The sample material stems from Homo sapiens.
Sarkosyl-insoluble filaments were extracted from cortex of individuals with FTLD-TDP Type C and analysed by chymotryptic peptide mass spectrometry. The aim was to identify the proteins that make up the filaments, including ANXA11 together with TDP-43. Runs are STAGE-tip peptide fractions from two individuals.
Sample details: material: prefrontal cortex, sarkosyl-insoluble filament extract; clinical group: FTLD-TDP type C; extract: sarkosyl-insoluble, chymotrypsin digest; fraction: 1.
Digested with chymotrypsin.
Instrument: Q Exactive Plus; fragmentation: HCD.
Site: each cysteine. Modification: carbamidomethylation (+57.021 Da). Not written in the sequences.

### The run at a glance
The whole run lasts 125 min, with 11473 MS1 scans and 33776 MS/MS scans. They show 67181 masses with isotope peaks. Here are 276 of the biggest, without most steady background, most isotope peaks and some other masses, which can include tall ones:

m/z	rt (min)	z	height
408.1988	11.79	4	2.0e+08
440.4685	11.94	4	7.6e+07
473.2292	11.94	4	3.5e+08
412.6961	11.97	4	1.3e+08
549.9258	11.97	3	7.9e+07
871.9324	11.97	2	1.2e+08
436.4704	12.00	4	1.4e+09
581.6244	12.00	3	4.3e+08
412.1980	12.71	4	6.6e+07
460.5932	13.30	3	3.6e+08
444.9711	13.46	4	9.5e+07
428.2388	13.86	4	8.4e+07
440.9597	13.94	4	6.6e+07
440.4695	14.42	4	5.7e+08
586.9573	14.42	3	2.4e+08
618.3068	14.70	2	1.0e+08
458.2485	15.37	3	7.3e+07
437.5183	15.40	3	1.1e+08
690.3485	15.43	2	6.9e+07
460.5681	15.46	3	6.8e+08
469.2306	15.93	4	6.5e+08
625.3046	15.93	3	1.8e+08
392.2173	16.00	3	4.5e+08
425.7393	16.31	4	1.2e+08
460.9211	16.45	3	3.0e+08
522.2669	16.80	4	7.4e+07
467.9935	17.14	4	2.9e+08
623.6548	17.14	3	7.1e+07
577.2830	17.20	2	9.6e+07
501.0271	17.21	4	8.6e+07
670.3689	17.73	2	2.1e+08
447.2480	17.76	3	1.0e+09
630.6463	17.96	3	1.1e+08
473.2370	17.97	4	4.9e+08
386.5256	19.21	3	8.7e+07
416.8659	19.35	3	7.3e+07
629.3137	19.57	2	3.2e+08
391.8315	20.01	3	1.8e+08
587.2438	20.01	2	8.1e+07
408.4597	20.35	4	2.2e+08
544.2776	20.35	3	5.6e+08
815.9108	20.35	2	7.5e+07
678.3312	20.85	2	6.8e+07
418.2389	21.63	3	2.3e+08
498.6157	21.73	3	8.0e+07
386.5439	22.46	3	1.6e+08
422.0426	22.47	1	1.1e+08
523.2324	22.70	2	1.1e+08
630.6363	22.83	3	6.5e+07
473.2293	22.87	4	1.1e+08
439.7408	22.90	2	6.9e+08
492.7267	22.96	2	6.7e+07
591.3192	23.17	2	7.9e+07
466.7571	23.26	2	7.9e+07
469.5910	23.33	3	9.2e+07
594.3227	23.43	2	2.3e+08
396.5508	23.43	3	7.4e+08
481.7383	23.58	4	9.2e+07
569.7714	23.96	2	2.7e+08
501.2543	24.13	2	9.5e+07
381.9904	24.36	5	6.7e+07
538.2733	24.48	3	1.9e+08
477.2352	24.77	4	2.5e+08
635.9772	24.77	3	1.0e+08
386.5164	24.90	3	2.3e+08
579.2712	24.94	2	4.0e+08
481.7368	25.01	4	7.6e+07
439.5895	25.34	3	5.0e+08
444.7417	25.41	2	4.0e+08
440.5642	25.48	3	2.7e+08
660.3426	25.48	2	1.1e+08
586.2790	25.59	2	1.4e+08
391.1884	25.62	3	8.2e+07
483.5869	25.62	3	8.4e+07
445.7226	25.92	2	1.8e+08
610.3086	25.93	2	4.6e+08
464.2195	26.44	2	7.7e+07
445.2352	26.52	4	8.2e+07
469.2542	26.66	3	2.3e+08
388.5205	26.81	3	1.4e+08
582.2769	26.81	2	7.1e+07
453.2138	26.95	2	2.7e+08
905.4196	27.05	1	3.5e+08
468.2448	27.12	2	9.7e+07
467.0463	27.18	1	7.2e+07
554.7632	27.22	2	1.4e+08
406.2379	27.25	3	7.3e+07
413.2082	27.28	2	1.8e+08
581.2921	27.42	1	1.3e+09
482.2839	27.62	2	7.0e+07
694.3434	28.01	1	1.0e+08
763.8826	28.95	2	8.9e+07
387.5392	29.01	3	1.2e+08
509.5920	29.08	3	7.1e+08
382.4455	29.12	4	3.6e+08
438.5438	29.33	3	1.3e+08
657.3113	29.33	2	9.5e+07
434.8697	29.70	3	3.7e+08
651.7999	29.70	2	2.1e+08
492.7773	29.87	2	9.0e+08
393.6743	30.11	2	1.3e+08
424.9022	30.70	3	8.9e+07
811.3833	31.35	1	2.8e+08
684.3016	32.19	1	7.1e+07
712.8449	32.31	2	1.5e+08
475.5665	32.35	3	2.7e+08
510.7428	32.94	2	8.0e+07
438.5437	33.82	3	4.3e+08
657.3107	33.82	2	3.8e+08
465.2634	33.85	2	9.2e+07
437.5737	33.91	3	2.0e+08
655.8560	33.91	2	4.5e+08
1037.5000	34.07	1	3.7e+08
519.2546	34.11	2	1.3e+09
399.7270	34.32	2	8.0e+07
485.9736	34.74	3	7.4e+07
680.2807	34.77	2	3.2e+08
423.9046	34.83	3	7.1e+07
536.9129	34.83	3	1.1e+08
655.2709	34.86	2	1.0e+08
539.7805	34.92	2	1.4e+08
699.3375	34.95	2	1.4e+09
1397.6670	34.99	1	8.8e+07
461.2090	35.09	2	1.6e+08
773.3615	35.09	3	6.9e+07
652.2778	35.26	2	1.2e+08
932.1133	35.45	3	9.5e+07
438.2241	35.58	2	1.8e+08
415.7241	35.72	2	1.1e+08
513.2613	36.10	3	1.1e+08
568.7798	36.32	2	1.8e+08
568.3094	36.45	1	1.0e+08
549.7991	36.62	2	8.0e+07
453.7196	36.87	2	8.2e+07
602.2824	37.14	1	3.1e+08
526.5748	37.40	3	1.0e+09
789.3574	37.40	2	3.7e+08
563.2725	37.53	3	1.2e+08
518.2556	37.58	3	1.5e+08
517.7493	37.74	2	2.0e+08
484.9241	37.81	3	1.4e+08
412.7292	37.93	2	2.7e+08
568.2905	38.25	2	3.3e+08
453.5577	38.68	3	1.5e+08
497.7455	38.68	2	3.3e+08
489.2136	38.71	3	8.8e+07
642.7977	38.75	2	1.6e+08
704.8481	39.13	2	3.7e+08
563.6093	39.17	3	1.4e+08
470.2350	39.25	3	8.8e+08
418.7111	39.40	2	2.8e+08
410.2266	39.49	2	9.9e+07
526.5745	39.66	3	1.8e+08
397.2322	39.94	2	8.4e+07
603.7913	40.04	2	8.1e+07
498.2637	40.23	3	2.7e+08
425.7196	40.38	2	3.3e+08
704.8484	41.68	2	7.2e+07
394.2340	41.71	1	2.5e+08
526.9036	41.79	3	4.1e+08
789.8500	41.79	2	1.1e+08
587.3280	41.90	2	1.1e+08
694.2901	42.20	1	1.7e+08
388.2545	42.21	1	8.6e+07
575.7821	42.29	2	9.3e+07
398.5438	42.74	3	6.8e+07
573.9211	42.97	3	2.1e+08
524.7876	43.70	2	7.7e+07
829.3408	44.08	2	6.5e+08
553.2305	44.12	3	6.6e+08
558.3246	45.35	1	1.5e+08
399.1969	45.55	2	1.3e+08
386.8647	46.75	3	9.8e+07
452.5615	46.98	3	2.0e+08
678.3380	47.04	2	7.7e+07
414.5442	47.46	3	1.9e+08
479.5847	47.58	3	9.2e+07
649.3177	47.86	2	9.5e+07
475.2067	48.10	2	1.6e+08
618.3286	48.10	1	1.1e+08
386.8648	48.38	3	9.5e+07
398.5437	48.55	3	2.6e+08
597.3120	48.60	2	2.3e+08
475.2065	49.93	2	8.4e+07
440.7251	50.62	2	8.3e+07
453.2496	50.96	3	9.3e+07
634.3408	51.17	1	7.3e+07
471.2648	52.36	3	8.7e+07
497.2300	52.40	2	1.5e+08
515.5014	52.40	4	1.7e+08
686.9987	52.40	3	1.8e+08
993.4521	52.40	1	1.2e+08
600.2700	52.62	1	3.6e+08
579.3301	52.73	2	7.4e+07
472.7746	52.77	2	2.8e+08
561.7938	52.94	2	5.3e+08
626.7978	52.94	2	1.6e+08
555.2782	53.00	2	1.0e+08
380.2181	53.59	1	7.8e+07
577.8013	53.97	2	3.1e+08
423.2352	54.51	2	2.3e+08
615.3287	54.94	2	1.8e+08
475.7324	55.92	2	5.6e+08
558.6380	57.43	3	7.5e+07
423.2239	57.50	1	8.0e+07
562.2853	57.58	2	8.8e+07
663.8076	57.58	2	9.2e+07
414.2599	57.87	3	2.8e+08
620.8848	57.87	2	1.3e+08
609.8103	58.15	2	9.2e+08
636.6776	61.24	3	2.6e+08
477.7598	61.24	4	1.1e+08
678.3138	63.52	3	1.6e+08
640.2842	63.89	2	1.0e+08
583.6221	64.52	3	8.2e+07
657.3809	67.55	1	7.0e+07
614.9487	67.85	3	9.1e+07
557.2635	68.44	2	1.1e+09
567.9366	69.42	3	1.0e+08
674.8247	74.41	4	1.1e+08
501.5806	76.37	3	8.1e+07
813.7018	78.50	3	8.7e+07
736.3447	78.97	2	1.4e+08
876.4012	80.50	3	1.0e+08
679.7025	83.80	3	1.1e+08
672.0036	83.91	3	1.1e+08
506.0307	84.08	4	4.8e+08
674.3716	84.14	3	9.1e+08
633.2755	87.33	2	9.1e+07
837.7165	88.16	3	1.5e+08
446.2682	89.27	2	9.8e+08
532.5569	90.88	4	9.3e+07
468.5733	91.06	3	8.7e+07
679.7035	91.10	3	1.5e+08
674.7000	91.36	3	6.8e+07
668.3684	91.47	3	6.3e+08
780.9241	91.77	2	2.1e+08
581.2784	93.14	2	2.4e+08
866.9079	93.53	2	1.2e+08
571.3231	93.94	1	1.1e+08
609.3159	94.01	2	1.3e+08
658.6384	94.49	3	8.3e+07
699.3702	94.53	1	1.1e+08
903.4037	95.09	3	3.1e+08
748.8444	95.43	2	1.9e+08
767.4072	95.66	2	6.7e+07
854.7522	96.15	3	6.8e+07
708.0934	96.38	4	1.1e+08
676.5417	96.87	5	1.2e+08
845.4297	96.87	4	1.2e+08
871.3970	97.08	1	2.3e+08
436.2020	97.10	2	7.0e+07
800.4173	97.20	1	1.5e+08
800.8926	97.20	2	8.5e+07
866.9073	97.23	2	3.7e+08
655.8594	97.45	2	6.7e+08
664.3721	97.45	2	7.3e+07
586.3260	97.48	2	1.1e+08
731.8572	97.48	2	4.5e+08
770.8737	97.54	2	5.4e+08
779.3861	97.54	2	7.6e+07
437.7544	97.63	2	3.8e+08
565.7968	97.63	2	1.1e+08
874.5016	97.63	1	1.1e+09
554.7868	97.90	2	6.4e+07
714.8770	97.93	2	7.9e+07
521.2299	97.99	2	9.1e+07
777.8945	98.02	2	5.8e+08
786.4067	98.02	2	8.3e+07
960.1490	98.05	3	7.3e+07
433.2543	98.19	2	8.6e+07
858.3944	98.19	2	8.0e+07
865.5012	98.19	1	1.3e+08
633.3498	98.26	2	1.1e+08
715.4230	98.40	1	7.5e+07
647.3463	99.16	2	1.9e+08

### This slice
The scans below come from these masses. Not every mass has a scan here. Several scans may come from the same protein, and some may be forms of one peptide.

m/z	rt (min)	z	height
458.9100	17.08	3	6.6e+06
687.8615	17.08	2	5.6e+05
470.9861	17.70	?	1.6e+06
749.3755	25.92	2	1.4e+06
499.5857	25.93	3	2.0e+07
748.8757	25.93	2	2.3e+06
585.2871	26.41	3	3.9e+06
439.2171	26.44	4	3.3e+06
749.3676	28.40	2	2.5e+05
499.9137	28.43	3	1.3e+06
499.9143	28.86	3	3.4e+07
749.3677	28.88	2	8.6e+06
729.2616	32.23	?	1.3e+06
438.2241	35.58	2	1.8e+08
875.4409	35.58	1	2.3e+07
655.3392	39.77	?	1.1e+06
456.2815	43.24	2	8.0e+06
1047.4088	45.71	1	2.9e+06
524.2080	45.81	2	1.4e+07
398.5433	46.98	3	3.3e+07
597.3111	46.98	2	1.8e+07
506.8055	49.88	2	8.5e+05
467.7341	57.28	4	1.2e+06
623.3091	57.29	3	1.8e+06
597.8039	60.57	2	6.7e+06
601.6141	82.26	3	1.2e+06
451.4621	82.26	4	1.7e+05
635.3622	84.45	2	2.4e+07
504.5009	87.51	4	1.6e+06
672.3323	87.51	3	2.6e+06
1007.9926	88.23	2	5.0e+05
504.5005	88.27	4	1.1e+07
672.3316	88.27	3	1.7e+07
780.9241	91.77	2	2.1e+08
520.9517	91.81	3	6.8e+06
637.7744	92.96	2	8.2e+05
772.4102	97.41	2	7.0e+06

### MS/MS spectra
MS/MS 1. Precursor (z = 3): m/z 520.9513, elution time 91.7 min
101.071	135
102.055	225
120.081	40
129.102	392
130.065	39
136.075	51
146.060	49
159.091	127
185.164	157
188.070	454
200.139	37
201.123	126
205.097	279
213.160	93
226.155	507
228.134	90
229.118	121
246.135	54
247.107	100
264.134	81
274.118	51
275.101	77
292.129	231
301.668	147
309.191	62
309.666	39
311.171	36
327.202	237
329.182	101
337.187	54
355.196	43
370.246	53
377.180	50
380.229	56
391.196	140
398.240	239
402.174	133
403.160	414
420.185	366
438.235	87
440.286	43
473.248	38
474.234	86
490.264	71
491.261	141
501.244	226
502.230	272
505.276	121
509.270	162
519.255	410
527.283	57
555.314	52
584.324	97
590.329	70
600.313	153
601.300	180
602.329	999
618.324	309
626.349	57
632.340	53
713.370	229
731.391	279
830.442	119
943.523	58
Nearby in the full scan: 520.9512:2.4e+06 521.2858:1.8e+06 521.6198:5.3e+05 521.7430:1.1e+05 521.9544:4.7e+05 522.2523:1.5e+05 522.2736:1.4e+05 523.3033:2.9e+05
Peak identities: y1 at 205.097; y3 at 377.180; y4 at 505.276; y5 at 602.329; y5^2 at 301.668; y7 at 830.442; y8 at 943.523; b2 at 292.129; b3 at 420.185; b4 at 519.255; b5 at 618.324; y5-18 at 584.324; b2-18 at 274.118; b2-17 at 275.101; b3-18 at 402.174; b3-17 at 403.160; b4-18 at 501.244; b4-17 at 502.230; b5-18 at 600.313; b5-17 at 601.300; a1 at 101.071; a2 at 264.134; a4 at 491.261; a5 at 590.329; internal VL-28 at 185.164; internal QV-28 at 200.139; internal VE-28 at 201.123; internal VL at 213.160; internal PK at 226.155; internal QV at 228.134; internal VE at 229.118; internal QVV at 327.202; internal EPK-18 at 337.187; internal EPK at 355.196; internal YQV at 391.196; internal PKTA at 398.240; internal QVVL at 440.286; internal YQVV at 490.264; imm E at 102.055; imm Y at 136.075; imm W at 159.091
Call: QYQVVLVEPKTAW (confidence 0.99)
Source protein: 2',3'-cyclic-nucleotide 3'-phosphodiesterase (CNP, P09543)

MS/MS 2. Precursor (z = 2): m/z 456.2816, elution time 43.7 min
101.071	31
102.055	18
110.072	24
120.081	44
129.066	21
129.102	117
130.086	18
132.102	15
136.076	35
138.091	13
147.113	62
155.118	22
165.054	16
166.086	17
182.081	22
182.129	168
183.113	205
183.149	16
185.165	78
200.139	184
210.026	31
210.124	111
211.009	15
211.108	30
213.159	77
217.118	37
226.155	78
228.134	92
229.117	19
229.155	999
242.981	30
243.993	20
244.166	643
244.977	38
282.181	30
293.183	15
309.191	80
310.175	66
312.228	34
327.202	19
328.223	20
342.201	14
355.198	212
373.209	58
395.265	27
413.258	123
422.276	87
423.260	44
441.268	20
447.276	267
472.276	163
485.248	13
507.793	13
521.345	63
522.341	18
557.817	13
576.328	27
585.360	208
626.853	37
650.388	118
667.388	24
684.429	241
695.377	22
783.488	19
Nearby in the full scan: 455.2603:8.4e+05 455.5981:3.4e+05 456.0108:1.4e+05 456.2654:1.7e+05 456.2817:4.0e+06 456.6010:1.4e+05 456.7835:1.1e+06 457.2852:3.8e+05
Peak identities: y1 at 147.113; y2 at 244.166; y3 at 373.209; y4 at 472.276; y5 at 585.360; y5^2 at 293.183; y6 at 684.429; b2 at 228.134; b3 at 327.202; y1-18 at 129.102; y1-17 at 130.086; y2-18 at 226.155; y3-18 at 355.198; b2-18 at 210.124; b2-17 at 211.108; b3-18 at 309.191; b3-17 at 310.175; b4-18 at 422.276; b4-17 at 423.260; b5-18 at 521.345; b6-18 at 650.388; a1 at 101.071; a2 at 200.139; prec-18^2 at 447.276; internal VL-28 at 185.165; internal VL at 213.159; internal VE at 229.117; internal VVL at 312.228; internal LVE at 342.201; internal VLVE at 441.268; imm E at 102.055
Call: QVVLVEPK (confidence 0.99)
Source protein: 2',3'-cyclic-nucleotide 3'-phosphodiesterase (CNP, P09543)

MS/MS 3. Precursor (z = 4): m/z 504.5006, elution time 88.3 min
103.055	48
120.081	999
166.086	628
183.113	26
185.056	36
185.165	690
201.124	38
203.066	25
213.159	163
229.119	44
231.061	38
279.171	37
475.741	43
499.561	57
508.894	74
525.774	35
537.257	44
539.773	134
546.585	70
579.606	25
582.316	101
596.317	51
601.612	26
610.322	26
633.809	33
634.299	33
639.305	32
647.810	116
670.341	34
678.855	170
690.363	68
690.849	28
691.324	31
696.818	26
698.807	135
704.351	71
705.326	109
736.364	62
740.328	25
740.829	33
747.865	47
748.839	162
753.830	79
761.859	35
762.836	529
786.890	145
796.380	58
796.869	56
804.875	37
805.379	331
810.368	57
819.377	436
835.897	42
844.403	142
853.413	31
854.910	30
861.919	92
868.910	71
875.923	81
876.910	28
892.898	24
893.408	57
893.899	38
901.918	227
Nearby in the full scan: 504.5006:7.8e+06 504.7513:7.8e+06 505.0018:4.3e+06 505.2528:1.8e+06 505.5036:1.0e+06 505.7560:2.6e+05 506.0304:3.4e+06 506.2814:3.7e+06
Peak identities: y1 at 166.086; y2 at 279.171; y9^2 at 610.322; y10^2 at 678.855; y11^2 at 736.364; y12^2 at 786.890; y13^2 at 844.403; y14^2 at 901.918; y14^3 at 601.612; y15^3 at 639.305; b2 at 213.159; b13^2 at 804.875; b14^2 at 868.910; b14^3 at 579.606; y10-17^2 at 670.341; y13-17^2 at 835.897; y14-18^2 at 892.898; y14-17^2 at 893.408; a2 at 185.165; internal LD-28 at 201.124; internal DD-28 at 203.066; internal LD at 229.119; internal DD at 231.061; imm F at 120.081
Call: VLDDTN(deam)HERERLEQLF (confidence 0.98)
Source protein: 2',3'-cyclic-nucleotide 3'-phosphodiesterase (CNP, P09543)

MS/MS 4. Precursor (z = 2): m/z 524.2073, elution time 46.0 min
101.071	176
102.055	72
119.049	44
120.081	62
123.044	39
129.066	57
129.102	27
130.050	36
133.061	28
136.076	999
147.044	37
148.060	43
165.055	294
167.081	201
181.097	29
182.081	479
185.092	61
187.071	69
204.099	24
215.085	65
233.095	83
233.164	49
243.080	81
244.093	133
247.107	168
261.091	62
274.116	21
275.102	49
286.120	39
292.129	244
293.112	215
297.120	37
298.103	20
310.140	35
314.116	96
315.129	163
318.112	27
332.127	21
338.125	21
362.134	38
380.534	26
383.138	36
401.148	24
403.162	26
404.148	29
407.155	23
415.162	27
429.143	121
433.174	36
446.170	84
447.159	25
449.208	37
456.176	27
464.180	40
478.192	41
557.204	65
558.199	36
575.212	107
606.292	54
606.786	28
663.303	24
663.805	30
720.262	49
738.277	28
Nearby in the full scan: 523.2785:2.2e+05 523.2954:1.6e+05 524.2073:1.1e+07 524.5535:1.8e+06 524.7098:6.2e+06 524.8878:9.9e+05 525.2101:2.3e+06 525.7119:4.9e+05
Peak identities: y1 at 182.081; y2 at 310.140; b2 at 261.091; b3 at 332.127; b4 at 447.159; b5 at 575.212; b6 at 738.277; y2-18 at 292.129; y2-17 at 293.112; y3-17 at 456.176; b2-18 at 243.080; b3-18 at 314.116; b4-18 at 429.143; b5-18 at 557.204; b6-18 at 720.262; a1 at 102.055; a2 at 233.095; internal AD at 187.071; internal DQ at 244.093; internal ADQ at 315.129; internal MAD at 318.112; internal DQY at 407.155; internal MADQ at 446.170; internal ADQY at 478.192; imm Q at 101.071; imm Y at 136.076
Call: EMADQYQY (confidence 0.99)
Source protein: 2',3'-cyclic-nucleotide 3'-phosphodiesterase (CNP, P09543)

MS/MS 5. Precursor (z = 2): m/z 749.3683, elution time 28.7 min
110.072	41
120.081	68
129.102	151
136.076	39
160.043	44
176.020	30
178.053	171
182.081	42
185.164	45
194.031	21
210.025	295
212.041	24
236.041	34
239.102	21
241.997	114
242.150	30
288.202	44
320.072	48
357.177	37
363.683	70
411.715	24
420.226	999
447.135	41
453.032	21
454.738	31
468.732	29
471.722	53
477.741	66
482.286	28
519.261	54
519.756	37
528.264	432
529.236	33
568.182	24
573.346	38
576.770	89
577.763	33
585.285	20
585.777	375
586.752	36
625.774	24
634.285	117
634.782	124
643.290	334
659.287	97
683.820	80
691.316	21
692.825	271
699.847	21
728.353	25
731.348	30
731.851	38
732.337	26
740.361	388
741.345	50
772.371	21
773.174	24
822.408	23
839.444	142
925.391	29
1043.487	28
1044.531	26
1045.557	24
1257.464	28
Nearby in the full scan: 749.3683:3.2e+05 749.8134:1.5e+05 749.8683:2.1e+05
Against scan 3, this peptide measures about 517.25 Da lighter. Moved by the same mass, divided by the ion's charge: that scan's y10^2 to 420.226 (y6^2 here), y11^2 to 477.741 (y7^2 here), y12^2 to 528.264 (y8^2 here), y13^2 to 585.777 (y9^2 here), y14^2 to 643.290 (y10^2 here).
Peak identities: y2 at 288.202; y4 at 573.346; y6 at 839.444; y6^2 at 420.226; y7^2 at 477.741; y8^2 at 528.264; y9^2 at 585.777; y10^2 at 643.290; b6 at 659.287; b8 at 925.391; b11^2 at 683.820; y6-17^2 at 411.715; y7-18^2 at 468.732; y8-18^2 at 519.261; y9-18^2 at 576.770; y10-18^2 at 634.285; y10-17^2 at 634.782; y11-17^2 at 691.316; a2 at 185.164; prec-18^2 at 740.361; internal DDTN(deam) at 447.135; imm H at 110.072
Call: VLDDTN(deam)HERERL (confidence 0.99)
Source protein: 2',3'-cyclic-nucleotide 3'-phosphodiesterase (CNP, P09543)

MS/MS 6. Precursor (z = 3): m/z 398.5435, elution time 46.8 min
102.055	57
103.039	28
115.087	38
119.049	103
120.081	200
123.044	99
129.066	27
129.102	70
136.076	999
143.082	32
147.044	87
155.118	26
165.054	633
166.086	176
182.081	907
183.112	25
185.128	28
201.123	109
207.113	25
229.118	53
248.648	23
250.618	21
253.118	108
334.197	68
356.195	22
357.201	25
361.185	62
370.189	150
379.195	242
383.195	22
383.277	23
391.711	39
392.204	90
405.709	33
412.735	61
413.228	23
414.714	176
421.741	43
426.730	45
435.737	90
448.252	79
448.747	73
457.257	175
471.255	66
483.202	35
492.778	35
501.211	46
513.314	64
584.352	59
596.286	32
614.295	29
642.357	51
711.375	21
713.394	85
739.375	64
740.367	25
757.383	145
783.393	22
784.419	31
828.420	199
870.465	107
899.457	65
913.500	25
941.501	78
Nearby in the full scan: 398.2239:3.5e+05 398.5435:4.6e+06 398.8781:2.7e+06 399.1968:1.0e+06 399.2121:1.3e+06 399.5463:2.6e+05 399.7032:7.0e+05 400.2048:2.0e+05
Peak identities: y1 at 182.081; y2 at 253.118; b4 at 513.314; b5 at 642.357; b6 at 757.383; b6^2 at 379.195; b7 at 870.465; b7^2 at 435.737; b8 at 941.501; b8^2 at 471.255; b4-17^2 at 248.648; b6-18 at 739.375; b6-18^2 at 370.189; b7-18^2 at 426.730; internal AA-28 at 115.087; internal AA at 143.082; internal LA at 185.128; internal LD-28 at 201.123; internal LD at 229.118; imm E at 102.055; imm Y at 136.076
Call: KRLDEDLAAY (confidence 0.99)
Source protein: 2',3'-cyclic-nucleotide 3'-phosphodiesterase (CNP, P09543)

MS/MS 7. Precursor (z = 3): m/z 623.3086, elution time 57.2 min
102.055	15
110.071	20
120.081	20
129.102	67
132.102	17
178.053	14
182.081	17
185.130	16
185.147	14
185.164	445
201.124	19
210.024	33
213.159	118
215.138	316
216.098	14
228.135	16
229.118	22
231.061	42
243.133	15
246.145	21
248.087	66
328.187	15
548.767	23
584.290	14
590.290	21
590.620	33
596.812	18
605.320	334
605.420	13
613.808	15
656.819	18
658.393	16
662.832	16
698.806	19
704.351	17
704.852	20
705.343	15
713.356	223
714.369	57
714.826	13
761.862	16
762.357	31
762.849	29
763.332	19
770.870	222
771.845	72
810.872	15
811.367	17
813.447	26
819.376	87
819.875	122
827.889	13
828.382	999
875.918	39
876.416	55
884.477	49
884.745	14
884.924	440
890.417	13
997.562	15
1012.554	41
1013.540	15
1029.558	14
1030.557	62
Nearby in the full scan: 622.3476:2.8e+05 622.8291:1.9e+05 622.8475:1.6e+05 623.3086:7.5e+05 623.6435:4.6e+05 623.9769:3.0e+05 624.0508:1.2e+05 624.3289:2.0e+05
Compared with scan 3, this peptide measures about 147.07 Da lighter. The peaks in common include scan 3's b2. Moved by the same mass, divided by the ion's charge: scan 3's y2 to 132.102 (y1 here), y10^2 to 605.320 (y9^2 here), y11^2 to 662.832 (y10^2 here), y12^2 to 713.356 (y11^2 here), y13^2 to 770.870 (y12^2 here).
Peak identities: y1 at 132.102; y5 at 658.393; y9^2 at 605.320; y10^2 at 662.832; y11^2 at 713.356; y12^2 at 770.870; y13^2 at 828.382; y14^2 at 884.924; y14^3 at 590.290; b2 at 213.159; b3 at 328.187; y2-17 at 243.133; y9-17^2 at 596.812; y11-18^2 at 704.351; y12-18^2 at 761.862; y12-17^2 at 762.357; y13-18^2 at 819.376; y13-17^2 at 819.875; y14-18^2 at 875.918; y14-17^2 at 876.416; a2 at 185.164; internal LD-28 at 201.124; internal LD at 229.118; internal DD at 231.061; imm E at 102.055; imm H at 110.071; y14^3+i at 590.620; y11-18^2+i at 704.852
Call: VLDDTN(deam)HERERLEQL (confidence 0.98)
Source protein: 2',3'-cyclic-nucleotide 3'-phosphodiesterase (CNP, P09543)

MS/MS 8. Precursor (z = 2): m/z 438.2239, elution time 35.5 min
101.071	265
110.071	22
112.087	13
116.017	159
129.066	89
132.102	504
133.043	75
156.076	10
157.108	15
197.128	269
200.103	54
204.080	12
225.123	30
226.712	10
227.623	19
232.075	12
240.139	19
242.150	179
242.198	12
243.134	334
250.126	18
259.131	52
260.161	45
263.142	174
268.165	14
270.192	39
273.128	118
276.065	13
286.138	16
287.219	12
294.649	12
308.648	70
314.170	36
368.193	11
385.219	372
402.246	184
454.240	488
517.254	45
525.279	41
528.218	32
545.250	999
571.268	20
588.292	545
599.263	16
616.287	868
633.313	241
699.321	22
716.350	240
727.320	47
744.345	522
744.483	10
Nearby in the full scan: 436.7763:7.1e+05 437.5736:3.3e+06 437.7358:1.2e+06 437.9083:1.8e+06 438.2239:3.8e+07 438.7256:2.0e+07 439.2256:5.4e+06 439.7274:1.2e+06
Peak identities: y1 at 132.102; y2 at 260.161; b2 at 270.192; b3 at 385.219; b4 at 545.250; b4^2 at 273.128; b5 at 616.287; b5^2 at 308.648; b6 at 744.345; y2-18 at 242.150; y2-17 at 243.134; y3-17 at 314.170; b3-17 at 368.193; b4-17 at 528.218; b5-17 at 599.263; b6-17 at 727.320; a2 at 242.198; a4 at 517.254; a5 at 588.292; a6 at 716.350; internal AQ at 200.103; internal CA-28 at 204.080; internal CA at 232.075; internal DC at 276.065; imm Q at 101.071; imm R-17 at 112.087; imm C(cam) at 133.043
Call: RLDCAQL (confidence 0.90)
Source protein: 2',3'-cyclic-nucleotide 3'-phosphodiesterase (CNP, P09543)

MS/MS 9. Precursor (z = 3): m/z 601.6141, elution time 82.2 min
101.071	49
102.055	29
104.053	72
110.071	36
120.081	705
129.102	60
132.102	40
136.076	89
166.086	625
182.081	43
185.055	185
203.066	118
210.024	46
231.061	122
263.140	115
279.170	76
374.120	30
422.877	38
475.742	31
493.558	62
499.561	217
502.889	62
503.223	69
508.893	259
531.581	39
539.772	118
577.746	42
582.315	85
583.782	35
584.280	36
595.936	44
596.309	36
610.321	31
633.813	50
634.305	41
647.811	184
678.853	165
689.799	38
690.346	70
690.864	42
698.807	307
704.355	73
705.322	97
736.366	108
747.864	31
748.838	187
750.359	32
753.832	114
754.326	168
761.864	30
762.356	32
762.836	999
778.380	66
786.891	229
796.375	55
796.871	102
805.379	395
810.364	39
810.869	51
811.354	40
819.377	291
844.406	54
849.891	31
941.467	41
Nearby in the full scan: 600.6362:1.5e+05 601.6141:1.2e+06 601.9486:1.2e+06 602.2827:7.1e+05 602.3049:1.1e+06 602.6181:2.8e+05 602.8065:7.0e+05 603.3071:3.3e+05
Against scan 3, the neutral mass is about 212.15 Da lighter. Recurring here: that scan's y1, y2, y9^2, y10^2, y11^2, y12^2 and y13^2. Moved by the same mass, divided by the ion's charge: scan 3's b13^2 to 698.807 (b11^2 here), b14^2 to 762.836 (b12^2 here).
Peak identities: y1 at 166.086; y2 at 279.170; y9^2 at 610.321; y10^2 at 678.853; y11^2 at 736.366; y12^2 at 786.891; y13^2 at 844.406; b2 at 231.061; b9^2 at 577.746; b11^2 at 698.807; b12^2 at 762.836; b13^2 at 819.377; y12-17^2 at 778.380; b11-18^2 at 689.799; b12-18^2 at 753.832; b12-17^2 at 754.326; b13-17^2 at 810.869; a2 at 203.066; prec-17^3 at 595.936; imm Q at 101.071; imm E at 102.055; imm H at 110.071; imm F at 120.081
Call: DDTN(deam)HERERLEQLF (confidence 0.99)
Source protein: 2',3'-cyclic-nucleotide 3'-phosphodiesterase (CNP, P09543)

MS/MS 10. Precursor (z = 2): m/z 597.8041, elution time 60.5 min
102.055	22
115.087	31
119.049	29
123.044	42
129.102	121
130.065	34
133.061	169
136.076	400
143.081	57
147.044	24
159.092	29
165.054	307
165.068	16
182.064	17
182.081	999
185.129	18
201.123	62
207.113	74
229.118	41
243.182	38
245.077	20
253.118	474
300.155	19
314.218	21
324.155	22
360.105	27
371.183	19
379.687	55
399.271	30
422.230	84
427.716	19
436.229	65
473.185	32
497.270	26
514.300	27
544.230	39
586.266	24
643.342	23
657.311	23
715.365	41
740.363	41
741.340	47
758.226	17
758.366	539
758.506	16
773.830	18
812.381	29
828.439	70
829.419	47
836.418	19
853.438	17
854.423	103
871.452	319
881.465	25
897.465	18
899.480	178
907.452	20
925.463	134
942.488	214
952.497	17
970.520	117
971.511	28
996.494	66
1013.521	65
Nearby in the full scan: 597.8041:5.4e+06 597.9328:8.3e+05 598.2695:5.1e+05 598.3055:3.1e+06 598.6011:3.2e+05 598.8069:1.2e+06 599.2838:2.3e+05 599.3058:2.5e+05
Relative to scan 6, this peptide measures about 0.98 Da heavier. Shared peaks include scan 6's y1 and y2. Shifted by that mass, divided by the ion's charge: that scan's b4 to 514.300, b5 to 643.342, b6 to 758.366, b6^2 to 379.687, b7 to 871.452.
Peak identities: y1 at 182.081; y2 at 253.118; y3 at 324.155; b3 at 399.271; b4 at 514.300; b5 at 643.342; b6 at 758.366; b6^2 at 379.687; b7 at 871.452; b7^2 at 436.229; b8 at 942.488; b9 at 1013.521; b4-17 at 497.270; b6-18 at 740.363; b6-17 at 741.340; b7-18 at 853.438; b7-17 at 854.423; b7-17^2 at 427.716; b8-17 at 925.463; b9-17 at 996.494; internal AA-28 at 115.087; internal AA at 143.081; internal LA at 185.129; internal LD-28 at 201.123; internal LD at 229.118; internal DE at 245.077; internal DLA at 300.155; internal DED at 360.105; internal LDED at 473.185; imm E at 102.055; imm Y at 136.076
Call: KR(cit)LDEDLAAY (confidence 0.85)
Source protein: 2',3'-cyclic-nucleotide 3'-phosphodiesterase (CNP, P09543)

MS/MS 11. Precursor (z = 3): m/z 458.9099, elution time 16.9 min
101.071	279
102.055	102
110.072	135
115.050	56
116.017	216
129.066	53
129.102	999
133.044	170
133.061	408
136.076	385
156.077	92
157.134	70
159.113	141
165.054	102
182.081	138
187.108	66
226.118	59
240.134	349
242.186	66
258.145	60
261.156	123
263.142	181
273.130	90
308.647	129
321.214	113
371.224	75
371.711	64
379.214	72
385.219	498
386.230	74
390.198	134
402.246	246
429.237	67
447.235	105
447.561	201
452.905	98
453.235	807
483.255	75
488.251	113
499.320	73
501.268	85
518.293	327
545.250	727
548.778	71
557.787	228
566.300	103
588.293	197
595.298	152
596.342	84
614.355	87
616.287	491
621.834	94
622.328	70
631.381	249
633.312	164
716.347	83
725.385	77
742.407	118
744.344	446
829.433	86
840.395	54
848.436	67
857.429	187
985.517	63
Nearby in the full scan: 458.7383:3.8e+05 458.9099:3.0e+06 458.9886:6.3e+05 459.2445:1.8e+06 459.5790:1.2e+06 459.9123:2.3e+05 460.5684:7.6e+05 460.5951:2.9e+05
Against scan 8, the neutral mass is about 499.27 Da heavier. Shared peaks include that scan's b3, b4, b4^2, b5, b5^2 and b6. Shifted by that mass: scan 8's y1 to 631.381 (y5 here).
Peak identities: y1 at 133.061; y2 at 261.156; y3 at 390.198; y4 at 518.293; y5 at 631.381; b3 at 385.219; b4 at 545.250; b4^2 at 273.130; b5 at 616.287; b5^2 at 308.647; b6 at 744.344; b7 at 857.429; b8 at 985.517; b9^2 at 557.787; b10^2 at 621.834; y1-18 at 115.050; y4-17 at 501.268; y5-17 at 614.355; y6-17 at 742.407; y6-17^2 at 371.711; b7-17 at 840.395; b9-18^2 at 548.778; a5 at 588.293; a6 at 716.347; a7 at 829.433; prec-18^3 at 452.905; prec-17^3 at 453.235; internal KE-18 at 240.134; internal LK at 242.186; internal KE at 258.145; internal LKEK at 499.320; imm Q at 101.071; imm E at 102.055; imm C(cam) at 133.044
Call: RLDCAQLKEKN (confidence 0.99)
Source protein: 2',3'-cyclic-nucleotide 3'-phosphodiesterase (CNP, P09543)

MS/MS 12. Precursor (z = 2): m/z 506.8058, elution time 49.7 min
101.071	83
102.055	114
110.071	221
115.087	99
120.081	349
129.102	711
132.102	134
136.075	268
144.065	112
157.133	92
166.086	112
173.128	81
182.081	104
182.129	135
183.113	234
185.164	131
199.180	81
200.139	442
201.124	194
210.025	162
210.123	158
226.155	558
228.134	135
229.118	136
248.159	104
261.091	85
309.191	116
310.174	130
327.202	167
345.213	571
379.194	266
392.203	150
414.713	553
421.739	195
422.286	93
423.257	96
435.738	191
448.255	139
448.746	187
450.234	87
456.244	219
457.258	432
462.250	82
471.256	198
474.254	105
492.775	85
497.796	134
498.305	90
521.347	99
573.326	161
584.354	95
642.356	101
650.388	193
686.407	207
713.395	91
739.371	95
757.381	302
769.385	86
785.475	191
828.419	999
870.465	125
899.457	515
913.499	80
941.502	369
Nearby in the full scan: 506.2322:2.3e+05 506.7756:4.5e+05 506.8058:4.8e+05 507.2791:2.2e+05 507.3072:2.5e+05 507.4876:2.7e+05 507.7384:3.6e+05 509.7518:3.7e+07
Relative to scan 2, this peptide measures about 101.05 Da heavier. Shared peaks include that scan's b2 and b3. Shifted by that mass: scan 2's y1 to 248.159 (y2 here), y2 to 345.213 (y3 here), y3 to 474.254 (y4 here), y4 to 573.326 (y5 here), y5 to 686.407 (y6 here).
Peak identities: y2 at 248.159; y3 at 345.213; y4 at 474.254; y5 at 573.326; y6 at 686.407; y7 at 785.475; b2 at 228.134; b3 at 327.202; y1-18 at 102.055; y4-18 at 456.244; y4-17^2 at 229.118; b2-18 at 210.123; b3-18 at 309.191; b3-17 at 310.174; b4-17 at 423.257; b5-18 at 521.347; b6-18 at 650.388; a1 at 101.071; a2 at 200.139; prec-18^2 at 497.796
Call: QVVLVEPKT (confidence 0.99)
Source protein: 2',3'-cyclic-nucleotide 3'-phosphodiesterase (CNP, P09543)

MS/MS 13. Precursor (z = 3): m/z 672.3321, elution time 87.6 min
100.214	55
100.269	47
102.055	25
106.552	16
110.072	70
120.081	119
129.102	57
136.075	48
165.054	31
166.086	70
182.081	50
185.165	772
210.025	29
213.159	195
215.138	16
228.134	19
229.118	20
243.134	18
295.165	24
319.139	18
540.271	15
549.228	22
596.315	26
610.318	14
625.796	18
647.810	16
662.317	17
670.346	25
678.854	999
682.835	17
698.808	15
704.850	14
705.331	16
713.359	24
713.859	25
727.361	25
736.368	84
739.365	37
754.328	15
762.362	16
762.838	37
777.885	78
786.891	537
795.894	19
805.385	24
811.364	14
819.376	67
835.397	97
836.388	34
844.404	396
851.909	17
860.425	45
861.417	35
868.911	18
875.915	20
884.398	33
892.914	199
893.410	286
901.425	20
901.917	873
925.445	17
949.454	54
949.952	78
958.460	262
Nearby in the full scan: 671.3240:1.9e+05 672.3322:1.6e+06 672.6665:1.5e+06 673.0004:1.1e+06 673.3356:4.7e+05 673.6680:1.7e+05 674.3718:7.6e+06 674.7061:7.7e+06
Same neutral mass as scan 3, in a different charge state. The peaks in common include that scan's b14^2, y1, y9^2, y10^2, y11^2, y12^2, y13^2 and y14^2.
Peak identities: y1 at 166.086; y9^2 at 610.318; y10^2 at 678.854; y11^2 at 736.368; y12^2 at 786.891; y13^2 at 844.404; y14^2 at 901.917; y15^2 at 958.460; b2 at 213.159; b14^2 at 868.911; b15^2 at 925.445; y10-17^2 at 670.346; y11-18^2 at 727.361; y12-18^2 at 777.885; y13-18^2 at 835.397; y14-18^2 at 892.914; y14-17^2 at 893.410; y15-18^2 at 949.454; y15-17^2 at 949.952; a2 at 185.165; internal LE-28 at 215.138; internal LD at 229.118; internal LE at 243.134; imm E at 102.055; imm H at 110.072; imm F at 120.081
Call: VLDDTN(deam)HERERLEQLF (confidence 0.99)
Source protein: 2',3'-cyclic-nucleotide 3'-phosphodiesterase (CNP, P09543)

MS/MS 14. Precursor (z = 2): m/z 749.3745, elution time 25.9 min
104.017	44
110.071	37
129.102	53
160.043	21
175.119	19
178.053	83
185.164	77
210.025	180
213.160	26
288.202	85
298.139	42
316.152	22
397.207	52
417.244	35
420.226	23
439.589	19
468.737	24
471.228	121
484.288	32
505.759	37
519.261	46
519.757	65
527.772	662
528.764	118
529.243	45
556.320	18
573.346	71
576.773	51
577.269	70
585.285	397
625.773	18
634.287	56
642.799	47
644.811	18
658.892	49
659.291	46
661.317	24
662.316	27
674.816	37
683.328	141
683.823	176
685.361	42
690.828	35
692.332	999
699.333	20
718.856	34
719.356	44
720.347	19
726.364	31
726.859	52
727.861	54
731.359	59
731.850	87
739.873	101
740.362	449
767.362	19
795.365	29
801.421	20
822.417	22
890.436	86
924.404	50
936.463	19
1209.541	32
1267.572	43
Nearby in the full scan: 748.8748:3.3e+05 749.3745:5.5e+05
Peak identities: y2 at 288.202; y3 at 417.244; y4 at 573.346; y6^2 at 420.226; y8^2 at 527.772; y9^2 at 585.285; y10^2 at 642.799; b2 at 213.160; b7 at 795.365; b8 at 924.404; b10 at 1209.541; b11^2 at 683.328; y4-17 at 556.320; y5-17 at 685.361; y6-17 at 822.417; y7-17 at 936.463; y7-17^2 at 468.737; y8-17^2 at 519.261; y9-17^2 at 576.773; y10-17 at 1267.572; y10-17^2 at 634.287; y11-17^2 at 690.828; b11-17^2 at 674.816; a2 at 185.164; a7 at 767.362; prec-18^2 at 739.873; prec-17^2 at 740.362; imm H at 110.071; y9-17^2+i at 577.269; b11^2+i at 683.823
Call: VLDDTNHERERL selected as M+1 (confidence 0.99)
Source protein: 2',3'-cyclic-nucleotide 3'-phosphodiesterase (CNP, P09543)

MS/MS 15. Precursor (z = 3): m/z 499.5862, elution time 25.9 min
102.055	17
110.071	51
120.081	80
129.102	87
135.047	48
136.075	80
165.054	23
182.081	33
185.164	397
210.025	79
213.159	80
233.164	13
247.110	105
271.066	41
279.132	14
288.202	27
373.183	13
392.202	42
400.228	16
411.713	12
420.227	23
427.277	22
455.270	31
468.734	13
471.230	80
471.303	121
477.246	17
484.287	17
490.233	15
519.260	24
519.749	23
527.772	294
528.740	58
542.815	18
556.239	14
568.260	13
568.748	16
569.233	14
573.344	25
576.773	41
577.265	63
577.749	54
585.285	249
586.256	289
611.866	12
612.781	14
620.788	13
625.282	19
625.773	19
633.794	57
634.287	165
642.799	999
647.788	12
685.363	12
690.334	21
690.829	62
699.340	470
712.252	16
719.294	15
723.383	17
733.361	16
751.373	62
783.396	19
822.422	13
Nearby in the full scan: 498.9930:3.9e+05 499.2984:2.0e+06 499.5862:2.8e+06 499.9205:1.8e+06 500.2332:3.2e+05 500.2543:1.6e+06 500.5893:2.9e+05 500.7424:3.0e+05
Compared with scan 5, this peptide measures about 0.99 Da lighter. The peaks in common include scan 5's y2, y4 and y6^2. Moved by the same mass, divided by the ion's charge: scan 5's y7^2 to 477.246, y8^2 to 527.772, y9^2 to 585.285, y10^2 to 642.799.
Peak identities: y2 at 288.202; y4 at 573.344; y6^2 at 420.227; y7^2 at 477.246; y8^2 at 527.772; y9^2 at 585.285; y10^2 at 642.799; y11^2 at 699.340; b2 at 213.159; y5-17 at 685.363; y6-17 at 822.422; y6-17^2 at 411.713; y7-17^2 at 468.734; y8-17^2 at 519.260; y9-17^2 at 576.773; y10-18^2 at 633.794; y10-17^2 at 634.287; y11-18^2 at 690.334; y11-17^2 at 690.829; a2 at 185.164; imm E at 102.055; imm H at 110.071
Call: VLDDTNHERERL (confidence 0.99)
Source protein: 2',3'-cyclic-nucleotide 3'-phosphodiesterase (CNP, P09543)

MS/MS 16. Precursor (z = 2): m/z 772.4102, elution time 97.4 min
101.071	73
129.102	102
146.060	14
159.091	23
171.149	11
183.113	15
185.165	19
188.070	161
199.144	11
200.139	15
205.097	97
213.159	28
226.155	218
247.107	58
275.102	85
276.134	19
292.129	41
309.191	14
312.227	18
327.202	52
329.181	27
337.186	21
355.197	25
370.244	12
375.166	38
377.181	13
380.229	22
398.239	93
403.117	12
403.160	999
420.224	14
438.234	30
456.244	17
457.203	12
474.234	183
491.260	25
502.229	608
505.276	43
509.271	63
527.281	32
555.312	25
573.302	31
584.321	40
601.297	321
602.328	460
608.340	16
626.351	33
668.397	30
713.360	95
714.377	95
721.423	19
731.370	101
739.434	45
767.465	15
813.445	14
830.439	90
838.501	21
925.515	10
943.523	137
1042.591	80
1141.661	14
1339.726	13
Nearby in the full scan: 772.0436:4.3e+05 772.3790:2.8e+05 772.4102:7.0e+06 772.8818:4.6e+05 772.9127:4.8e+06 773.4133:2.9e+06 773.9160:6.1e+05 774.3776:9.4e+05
Compared with scan 1, the neutral mass is about 17.03 Da lighter. Shared peaks include scan 1's y1, y3, y4, y5, y7 and y8. Shifted by that mass: scan 1's b2 to 275.102, b3 to 403.160, b4 to 502.229, b5 to 601.297.
Peak identities: y1 at 205.097; y2 at 276.134; y3 at 377.181; y4 at 505.276; y5 at 602.328; y6 at 731.370; y7 at 830.439; y8 at 943.523; y9 at 1042.591; y10 at 1141.661; b2 at 275.102; b3 at 403.160; b4 at 502.229; b5 at 601.297; b6 at 714.377; b7 at 813.445; b10^2 at 584.321; b12 at 1339.726; y6-18 at 713.360; y8-18 at 925.515; y11-18^2 at 626.351; a2 at 247.107; a3 at 375.166; a4 at 474.234; a5 at 573.302; internal VV-28 at 171.149; internal VL-28 at 185.165; internal VV at 199.144; internal VL at 213.159; internal PK at 226.155; internal YQ at 292.129; internal VVL at 312.227; internal QVV at 327.202; internal EPK-18 at 337.186; internal EPK at 355.197; internal PKTA at 398.239; internal EPKT at 456.244; imm Q at 101.071; imm W at 159.091
Call: (pyro)-QYQVVLVEPKTAW (confidence 0.99)
Source protein: 2',3'-cyclic-nucleotide 3'-phosphodiesterase (CNP, P09543)

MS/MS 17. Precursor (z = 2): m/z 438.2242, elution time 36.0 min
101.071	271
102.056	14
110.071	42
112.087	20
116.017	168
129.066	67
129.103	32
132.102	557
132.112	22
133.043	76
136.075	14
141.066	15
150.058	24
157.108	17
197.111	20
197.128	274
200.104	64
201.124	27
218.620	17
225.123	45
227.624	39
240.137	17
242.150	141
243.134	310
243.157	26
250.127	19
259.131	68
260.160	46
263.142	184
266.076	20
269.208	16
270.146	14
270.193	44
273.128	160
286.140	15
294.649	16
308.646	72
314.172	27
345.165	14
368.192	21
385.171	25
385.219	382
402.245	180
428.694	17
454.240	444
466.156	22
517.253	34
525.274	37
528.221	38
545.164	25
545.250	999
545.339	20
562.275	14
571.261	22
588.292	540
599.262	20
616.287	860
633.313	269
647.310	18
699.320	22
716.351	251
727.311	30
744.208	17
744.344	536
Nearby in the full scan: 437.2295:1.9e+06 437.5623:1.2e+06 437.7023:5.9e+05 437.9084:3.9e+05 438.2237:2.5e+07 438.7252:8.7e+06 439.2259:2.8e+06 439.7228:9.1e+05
The same precursor as scan 8. The peaks in common include scan 8's b3, b4, b4^2, b5, b5^2, b6, y1 and y2.
Peak identities: y1 at 132.102; y2 at 260.160; b2 at 270.193; b3 at 385.219; b4 at 545.250; b4^2 at 273.128; b5 at 616.287; b5^2 at 308.646; b6 at 744.344; y2-18 at 242.150; y2-17 at 243.134; y3-17 at 314.172; b3-17 at 368.192; b4-17 at 528.221; b5-17 at 599.262; a4 at 517.253; a5 at 588.292; a6 at 716.351; internal AQ at 200.104; imm Q at 101.071; imm R-17 at 112.087; imm C(cam) at 133.043
Call: RLDCAQL (confidence 0.90)
Source protein: 2',3'-cyclic-nucleotide 3'-phosphodiesterase (CNP, P09543)

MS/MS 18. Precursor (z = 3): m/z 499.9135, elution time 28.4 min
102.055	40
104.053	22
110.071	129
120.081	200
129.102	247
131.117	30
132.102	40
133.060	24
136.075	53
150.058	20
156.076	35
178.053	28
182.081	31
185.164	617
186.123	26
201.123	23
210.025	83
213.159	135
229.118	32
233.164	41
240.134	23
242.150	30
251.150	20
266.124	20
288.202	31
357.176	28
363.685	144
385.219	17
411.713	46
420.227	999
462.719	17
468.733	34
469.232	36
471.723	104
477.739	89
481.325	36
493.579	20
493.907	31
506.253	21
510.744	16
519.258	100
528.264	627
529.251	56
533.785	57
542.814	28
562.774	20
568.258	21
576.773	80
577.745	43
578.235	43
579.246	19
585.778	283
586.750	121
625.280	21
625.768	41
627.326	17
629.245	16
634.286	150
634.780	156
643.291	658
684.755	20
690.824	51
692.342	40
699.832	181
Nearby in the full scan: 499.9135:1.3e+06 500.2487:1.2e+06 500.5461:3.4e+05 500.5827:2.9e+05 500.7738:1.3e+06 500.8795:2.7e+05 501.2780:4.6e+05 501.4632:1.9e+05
Same neutral mass as scan 5, at another charge and at about the same time. Recurring here: that scan's y2, y6^2, y7^2, y8^2, y9^2 and y10^2.
Peak identities: y1 at 132.102; y2 at 288.202; y6^2 at 420.227; y7^2 at 477.739; y8^2 at 528.264; y9^2 at 585.778; y10^2 at 643.291; y11^2 at 699.832; b2 at 213.159; y6-17^2 at 411.713; y7-18^2 at 468.733; y7-17^2 at 469.232; y8-18^2 at 519.258; y9-18^2 at 576.773; y10-18^2 at 634.286; y10-17^2 at 634.780; y11-18^2 at 690.824; a2 at 185.164; prec-18^3 at 493.907; internal LD-28 at 201.123; internal LD at 229.118; imm E at 102.055; imm H at 110.071
Call: VLDDTN(deam)HERERL (confidence 0.99)
Source protein: 2',3'-cyclic-nucleotide 3'-phosphodiesterase (CNP, P09543)

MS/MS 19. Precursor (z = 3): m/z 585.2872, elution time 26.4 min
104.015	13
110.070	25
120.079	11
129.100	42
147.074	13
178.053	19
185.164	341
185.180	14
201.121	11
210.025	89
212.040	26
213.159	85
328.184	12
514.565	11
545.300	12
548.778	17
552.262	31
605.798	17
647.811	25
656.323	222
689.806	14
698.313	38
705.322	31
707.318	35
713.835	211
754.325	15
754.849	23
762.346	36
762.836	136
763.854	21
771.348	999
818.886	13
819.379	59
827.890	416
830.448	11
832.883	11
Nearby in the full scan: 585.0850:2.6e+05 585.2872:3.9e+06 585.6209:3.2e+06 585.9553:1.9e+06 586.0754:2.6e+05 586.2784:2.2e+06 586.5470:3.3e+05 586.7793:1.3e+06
Compared with scan 15, this peptide measures about 257.10 Da heavier. Recurring here: scan 15's b2. Moved by the same mass, divided by the ion's charge: scan 15's y2 to 545.300 (y4 here), y4 to 830.448 (y6 here), y6^2 to 548.778 (y8^2 here), y7^2 to 605.798 (y9^2 here), y8^2 to 656.323 (y10^2 here).
Peak identities: y1 at 147.074; y4 at 545.300; y6 at 830.448; y8^2 at 548.778; y9^2 at 605.798; y10^2 at 656.323; y11^2 at 713.835; y12^2 at 771.348; y12^3 at 514.565; y13^2 at 827.890; y13^3 at 552.262; b2 at 213.159; b3 at 328.184; y10-17^2 at 647.811; y11-17^2 at 705.322; y12-18^2 at 762.346; y12-17^2 at 762.836; y13-18^2 at 818.886; y13-17^2 at 819.379; a2 at 185.164; imm H at 110.070
Call: VLDDTNHERERLEQ (confidence 0.99)
Source protein: 2',3'-cyclic-nucleotide 3'-phosphodiesterase (CNP, P09543)

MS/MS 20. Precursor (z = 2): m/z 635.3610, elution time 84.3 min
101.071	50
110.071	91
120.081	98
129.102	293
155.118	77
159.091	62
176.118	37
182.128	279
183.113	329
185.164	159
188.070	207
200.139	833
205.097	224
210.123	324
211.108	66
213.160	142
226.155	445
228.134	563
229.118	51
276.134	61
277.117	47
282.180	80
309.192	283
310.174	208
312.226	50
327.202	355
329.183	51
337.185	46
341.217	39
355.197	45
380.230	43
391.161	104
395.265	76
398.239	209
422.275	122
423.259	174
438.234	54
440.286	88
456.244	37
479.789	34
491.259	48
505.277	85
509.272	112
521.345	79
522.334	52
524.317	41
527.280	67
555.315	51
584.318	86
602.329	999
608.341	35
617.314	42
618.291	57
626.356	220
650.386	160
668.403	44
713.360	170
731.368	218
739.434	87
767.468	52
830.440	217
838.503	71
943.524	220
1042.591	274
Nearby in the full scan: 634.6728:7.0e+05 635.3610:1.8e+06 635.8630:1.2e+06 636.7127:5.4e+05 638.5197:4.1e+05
Against scan 12, the neutral mass is about 257.11 Da heavier. Recurring here: scan 12's b2 and b3. Shifted by that mass: that scan's y2 to 505.277 (y4 here), y3 to 602.329 (y5 here), y4 to 731.368 (y6 here), y5 to 830.440 (y7 here), y6 to 943.524 (y8 here).
Peak identities: y1 at 205.097; y2 at 276.134; y4 at 505.277; y5 at 602.329; y6 at 731.368; y7 at 830.440; y8 at 943.524; y9 at 1042.591; b2 at 228.134; b3 at 327.202; b4 at 440.286; b6 at 668.403; y5-18 at 584.318; y6-18 at 713.360; b2-18 at 210.123; b2-17 at 211.108; b3-18 at 309.192; b3-17 at 310.174; b4-18 at 422.275; b4-17 at 423.259; b5-18 at 521.345; b6-18 at 650.386; b10-18^2 at 524.317; a1 at 101.071; a2 at 200.139; prec-18^2 at 626.356; internal VL-28 at 185.164; internal VL at 213.160; internal PK at 226.155; internal VE at 229.118; internal VVL at 312.226; internal EPK-18 at 337.185; internal EPK at 355.197; internal PKTA at 398.239; internal EPKT at 456.244; imm W at 159.091
Call: QVVLVEPKTAW (confidence 0.99)
Source protein: 2',3'-cyclic-nucleotide 3'-phosphodiesterase (CNP, P09543)

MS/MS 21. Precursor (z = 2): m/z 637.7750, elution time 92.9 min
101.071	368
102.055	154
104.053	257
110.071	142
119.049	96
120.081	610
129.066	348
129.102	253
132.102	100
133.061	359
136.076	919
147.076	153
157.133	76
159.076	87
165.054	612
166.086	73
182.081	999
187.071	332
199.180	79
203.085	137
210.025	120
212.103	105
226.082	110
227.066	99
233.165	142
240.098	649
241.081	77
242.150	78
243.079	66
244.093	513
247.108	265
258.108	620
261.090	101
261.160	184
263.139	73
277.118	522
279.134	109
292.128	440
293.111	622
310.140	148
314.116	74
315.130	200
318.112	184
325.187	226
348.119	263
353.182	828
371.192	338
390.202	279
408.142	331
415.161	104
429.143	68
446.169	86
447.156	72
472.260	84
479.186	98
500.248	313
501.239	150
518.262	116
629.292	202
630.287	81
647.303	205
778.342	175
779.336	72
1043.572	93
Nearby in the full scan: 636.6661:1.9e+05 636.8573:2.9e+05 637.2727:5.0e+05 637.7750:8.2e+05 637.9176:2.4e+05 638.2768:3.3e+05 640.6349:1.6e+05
Peak identities: y1 at 182.081; y2 at 310.140; b2 at 258.108; b3 at 371.192; b4 at 518.262; b5 at 647.303; b6 at 778.342; y2-18 at 292.128; y2-17 at 293.111; y3-17 at 408.142; b2-18 at 240.098; b2-17 at 241.081; b3-18 at 353.182; b4-18 at 500.248; b4-17 at 501.239; b5-18 at 629.292; a1 at 102.055; internal AD-28 at 159.076; internal AD at 187.071; internal MA at 203.085; internal LF-28 at 233.165; internal QL at 242.150; internal EM-18 at 243.079; internal DQ at 244.093; internal EM at 261.090; internal LF at 261.160; internal FE at 277.118; internal ADQ at 315.130; internal MAD at 318.112; internal LFE at 390.202; internal MADQ at 446.169; internal EMAD at 447.156; imm Q at 101.071; imm M at 104.053; imm F at 120.081; imm Y at 136.076
Call: EQLFEMADQY selected as M+1 (confidence 0.99)
Source protein: 2',3'-cyclic-nucleotide 3'-phosphodiesterase (CNP, P09543)

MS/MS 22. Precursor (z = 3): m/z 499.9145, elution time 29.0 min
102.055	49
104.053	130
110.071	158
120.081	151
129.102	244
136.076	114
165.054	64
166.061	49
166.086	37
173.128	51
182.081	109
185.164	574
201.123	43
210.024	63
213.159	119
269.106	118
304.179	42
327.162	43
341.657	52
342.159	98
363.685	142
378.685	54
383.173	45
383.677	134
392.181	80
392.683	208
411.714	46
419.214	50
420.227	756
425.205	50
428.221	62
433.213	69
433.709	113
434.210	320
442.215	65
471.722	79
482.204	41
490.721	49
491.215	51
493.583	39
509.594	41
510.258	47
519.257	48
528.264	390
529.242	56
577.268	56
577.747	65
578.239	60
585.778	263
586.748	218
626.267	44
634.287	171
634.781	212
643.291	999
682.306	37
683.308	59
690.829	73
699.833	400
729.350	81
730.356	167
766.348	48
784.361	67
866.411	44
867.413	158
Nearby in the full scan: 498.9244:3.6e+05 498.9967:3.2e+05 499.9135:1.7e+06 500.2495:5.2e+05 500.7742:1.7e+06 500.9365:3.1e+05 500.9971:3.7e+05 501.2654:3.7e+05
The same neutral mass as scan 5, at another charge and at about the same time. The peaks in common include scan 5's y6^2, y8^2, y9^2 and y10^2.
Peak identities: y6^2 at 420.227; y8^2 at 528.264; y9^2 at 585.778; y10^2 at 643.291; y11^2 at 699.833; b2 at 213.159; y6-17^2 at 411.714; y8-18^2 at 519.257; y9-17^2 at 577.268; y10-18^2 at 634.287; y10-17^2 at 634.781; y11-18^2 at 690.829; b4-18 at 425.205; a2 at 185.164; imm E at 102.055; imm H at 110.071
Call: VLDDTN(deam)HERERL (confidence 0.90)
Source protein: 2',3'-cyclic-nucleotide 3'-phosphodiesterase (CNP, P09543)

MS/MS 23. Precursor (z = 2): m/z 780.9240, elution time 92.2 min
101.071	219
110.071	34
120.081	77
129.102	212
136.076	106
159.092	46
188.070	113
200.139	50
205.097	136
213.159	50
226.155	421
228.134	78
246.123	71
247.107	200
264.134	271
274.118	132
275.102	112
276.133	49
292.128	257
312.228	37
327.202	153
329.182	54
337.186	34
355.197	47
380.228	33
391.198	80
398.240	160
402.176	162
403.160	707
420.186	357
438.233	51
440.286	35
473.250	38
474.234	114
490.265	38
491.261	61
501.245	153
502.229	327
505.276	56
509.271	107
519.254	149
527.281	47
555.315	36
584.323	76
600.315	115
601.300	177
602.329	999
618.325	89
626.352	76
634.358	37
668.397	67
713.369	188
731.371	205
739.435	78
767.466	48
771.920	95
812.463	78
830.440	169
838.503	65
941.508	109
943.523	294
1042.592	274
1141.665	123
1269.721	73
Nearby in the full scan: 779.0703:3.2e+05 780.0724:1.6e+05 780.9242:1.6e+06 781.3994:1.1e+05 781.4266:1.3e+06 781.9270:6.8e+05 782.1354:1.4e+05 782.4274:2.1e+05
Same neutral mass as scan 1, in a different charge state and at about the same time. Shared peaks include scan 1's b3, b4, b5, y1, y4, y5, y7 and y8.
Peak identities: y1 at 205.097; y2 at 276.133; y4 at 505.276; y5 at 602.329; y6 at 731.371; y7 at 830.440; y8 at 943.523; y9 at 1042.592; y10 at 1141.665; y11 at 1269.721; b2 at 292.128; b3 at 420.186; b4 at 519.254; b5 at 618.325; y5-18 at 584.323; y11-18^2 at 626.352; b2-18 at 274.118; b2-17 at 275.102; b3-18 at 402.176; b3-17 at 403.160; b4-18 at 501.245; b4-17 at 502.229; b5-18 at 600.315; b5-17 at 601.300; b7-18 at 812.463; b8-18 at 941.508; b11-18^2 at 634.358; a1 at 101.071; a2 at 264.134; a4 at 491.261; prec-18^2 at 771.920; internal QV-28 at 200.139; internal VL at 213.159; internal PK at 226.155; internal QV at 228.134; internal VVL at 312.228; internal QVV at 327.202; internal EPK-18 at 337.186; internal EPK at 355.197; internal YQV at 391.198; internal PKTA at 398.240; internal QVVL at 440.286; internal YQVV at 490.265; imm Y at 136.076; imm W at 159.092
Call: QYQVVLVEPKTAW (confidence 0.99)
Source protein: 2',3'-cyclic-nucleotide 3'-phosphodiesterase (CNP, P09543)

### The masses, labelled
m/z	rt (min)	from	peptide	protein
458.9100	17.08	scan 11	RLDCAQLKEKN	CNP
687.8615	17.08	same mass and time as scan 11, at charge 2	RLDCAQLKEKN	CNP
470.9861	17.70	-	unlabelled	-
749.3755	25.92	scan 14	VLDDTNHERERL selected as M+1	CNP
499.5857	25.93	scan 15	VLDDTNHERERL	CNP
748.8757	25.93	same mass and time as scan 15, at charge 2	VLDDTNHERERL	CNP
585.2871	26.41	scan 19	VLDDTNHERERLEQ	CNP
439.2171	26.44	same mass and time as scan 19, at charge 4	VLDDTNHERERLEQ	CNP
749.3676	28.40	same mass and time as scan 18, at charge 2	VLDDTN(deam)HERERL	CNP
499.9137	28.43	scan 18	VLDDTN(deam)HERERL	CNP
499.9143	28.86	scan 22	VLDDTN(deam)HERERL	CNP
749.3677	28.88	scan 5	VLDDTN(deam)HERERL	CNP
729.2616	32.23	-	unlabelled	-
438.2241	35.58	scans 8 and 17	RLDCAQL	CNP
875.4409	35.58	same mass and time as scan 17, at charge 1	RLDCAQL	CNP
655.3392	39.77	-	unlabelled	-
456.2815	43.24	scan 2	QVVLVEPK	CNP
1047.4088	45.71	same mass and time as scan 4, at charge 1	EMADQYQY	CNP
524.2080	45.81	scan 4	EMADQYQY	CNP
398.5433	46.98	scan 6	KRLDEDLAAY	CNP
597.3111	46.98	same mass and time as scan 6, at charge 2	KRLDEDLAAY	CNP
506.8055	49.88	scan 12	QVVLVEPKT	CNP
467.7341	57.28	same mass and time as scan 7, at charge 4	VLDDTN(deam)HERERLEQL	CNP
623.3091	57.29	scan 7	VLDDTN(deam)HERERLEQL	CNP
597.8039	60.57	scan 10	KR(cit)LDEDLAAY	CNP
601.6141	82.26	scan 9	DDTN(deam)HERERLEQLF	CNP
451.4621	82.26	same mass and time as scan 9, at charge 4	DDTN(deam)HERERLEQLF	CNP
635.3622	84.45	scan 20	QVVLVEPKTAW	CNP
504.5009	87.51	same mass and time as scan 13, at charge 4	VLDDTN(deam)HERERLEQLF	CNP
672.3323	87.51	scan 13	VLDDTN(deam)HERERLEQLF	CNP
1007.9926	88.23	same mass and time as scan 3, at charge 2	VLDDTN(deam)HERERLEQLF	CNP
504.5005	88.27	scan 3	VLDDTN(deam)HERERLEQLF	CNP
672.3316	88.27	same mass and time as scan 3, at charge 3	VLDDTN(deam)HERERLEQLF	CNP
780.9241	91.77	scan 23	QYQVVLVEPKTAW	CNP
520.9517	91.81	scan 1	QYQVVLVEPKTAW	CNP
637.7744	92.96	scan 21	EQLFEMADQY selected as M+1	CNP
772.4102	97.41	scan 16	(pyro)-QYQVVLVEPKTAW	CNP

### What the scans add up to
- Scans 1, 2, 3, 4, 5, 6, 7, 8, 9, 10, 11, 12, 13, 14, 15, 16, 17, 18, 19, 20, 21, 22 and 23: 14 peptides of 2',3'-cyclic-nucleotide 3'-phosphodiesterase (CNP, P09543). These scans cover residues 101-110 and 120-165 of its 421 residues.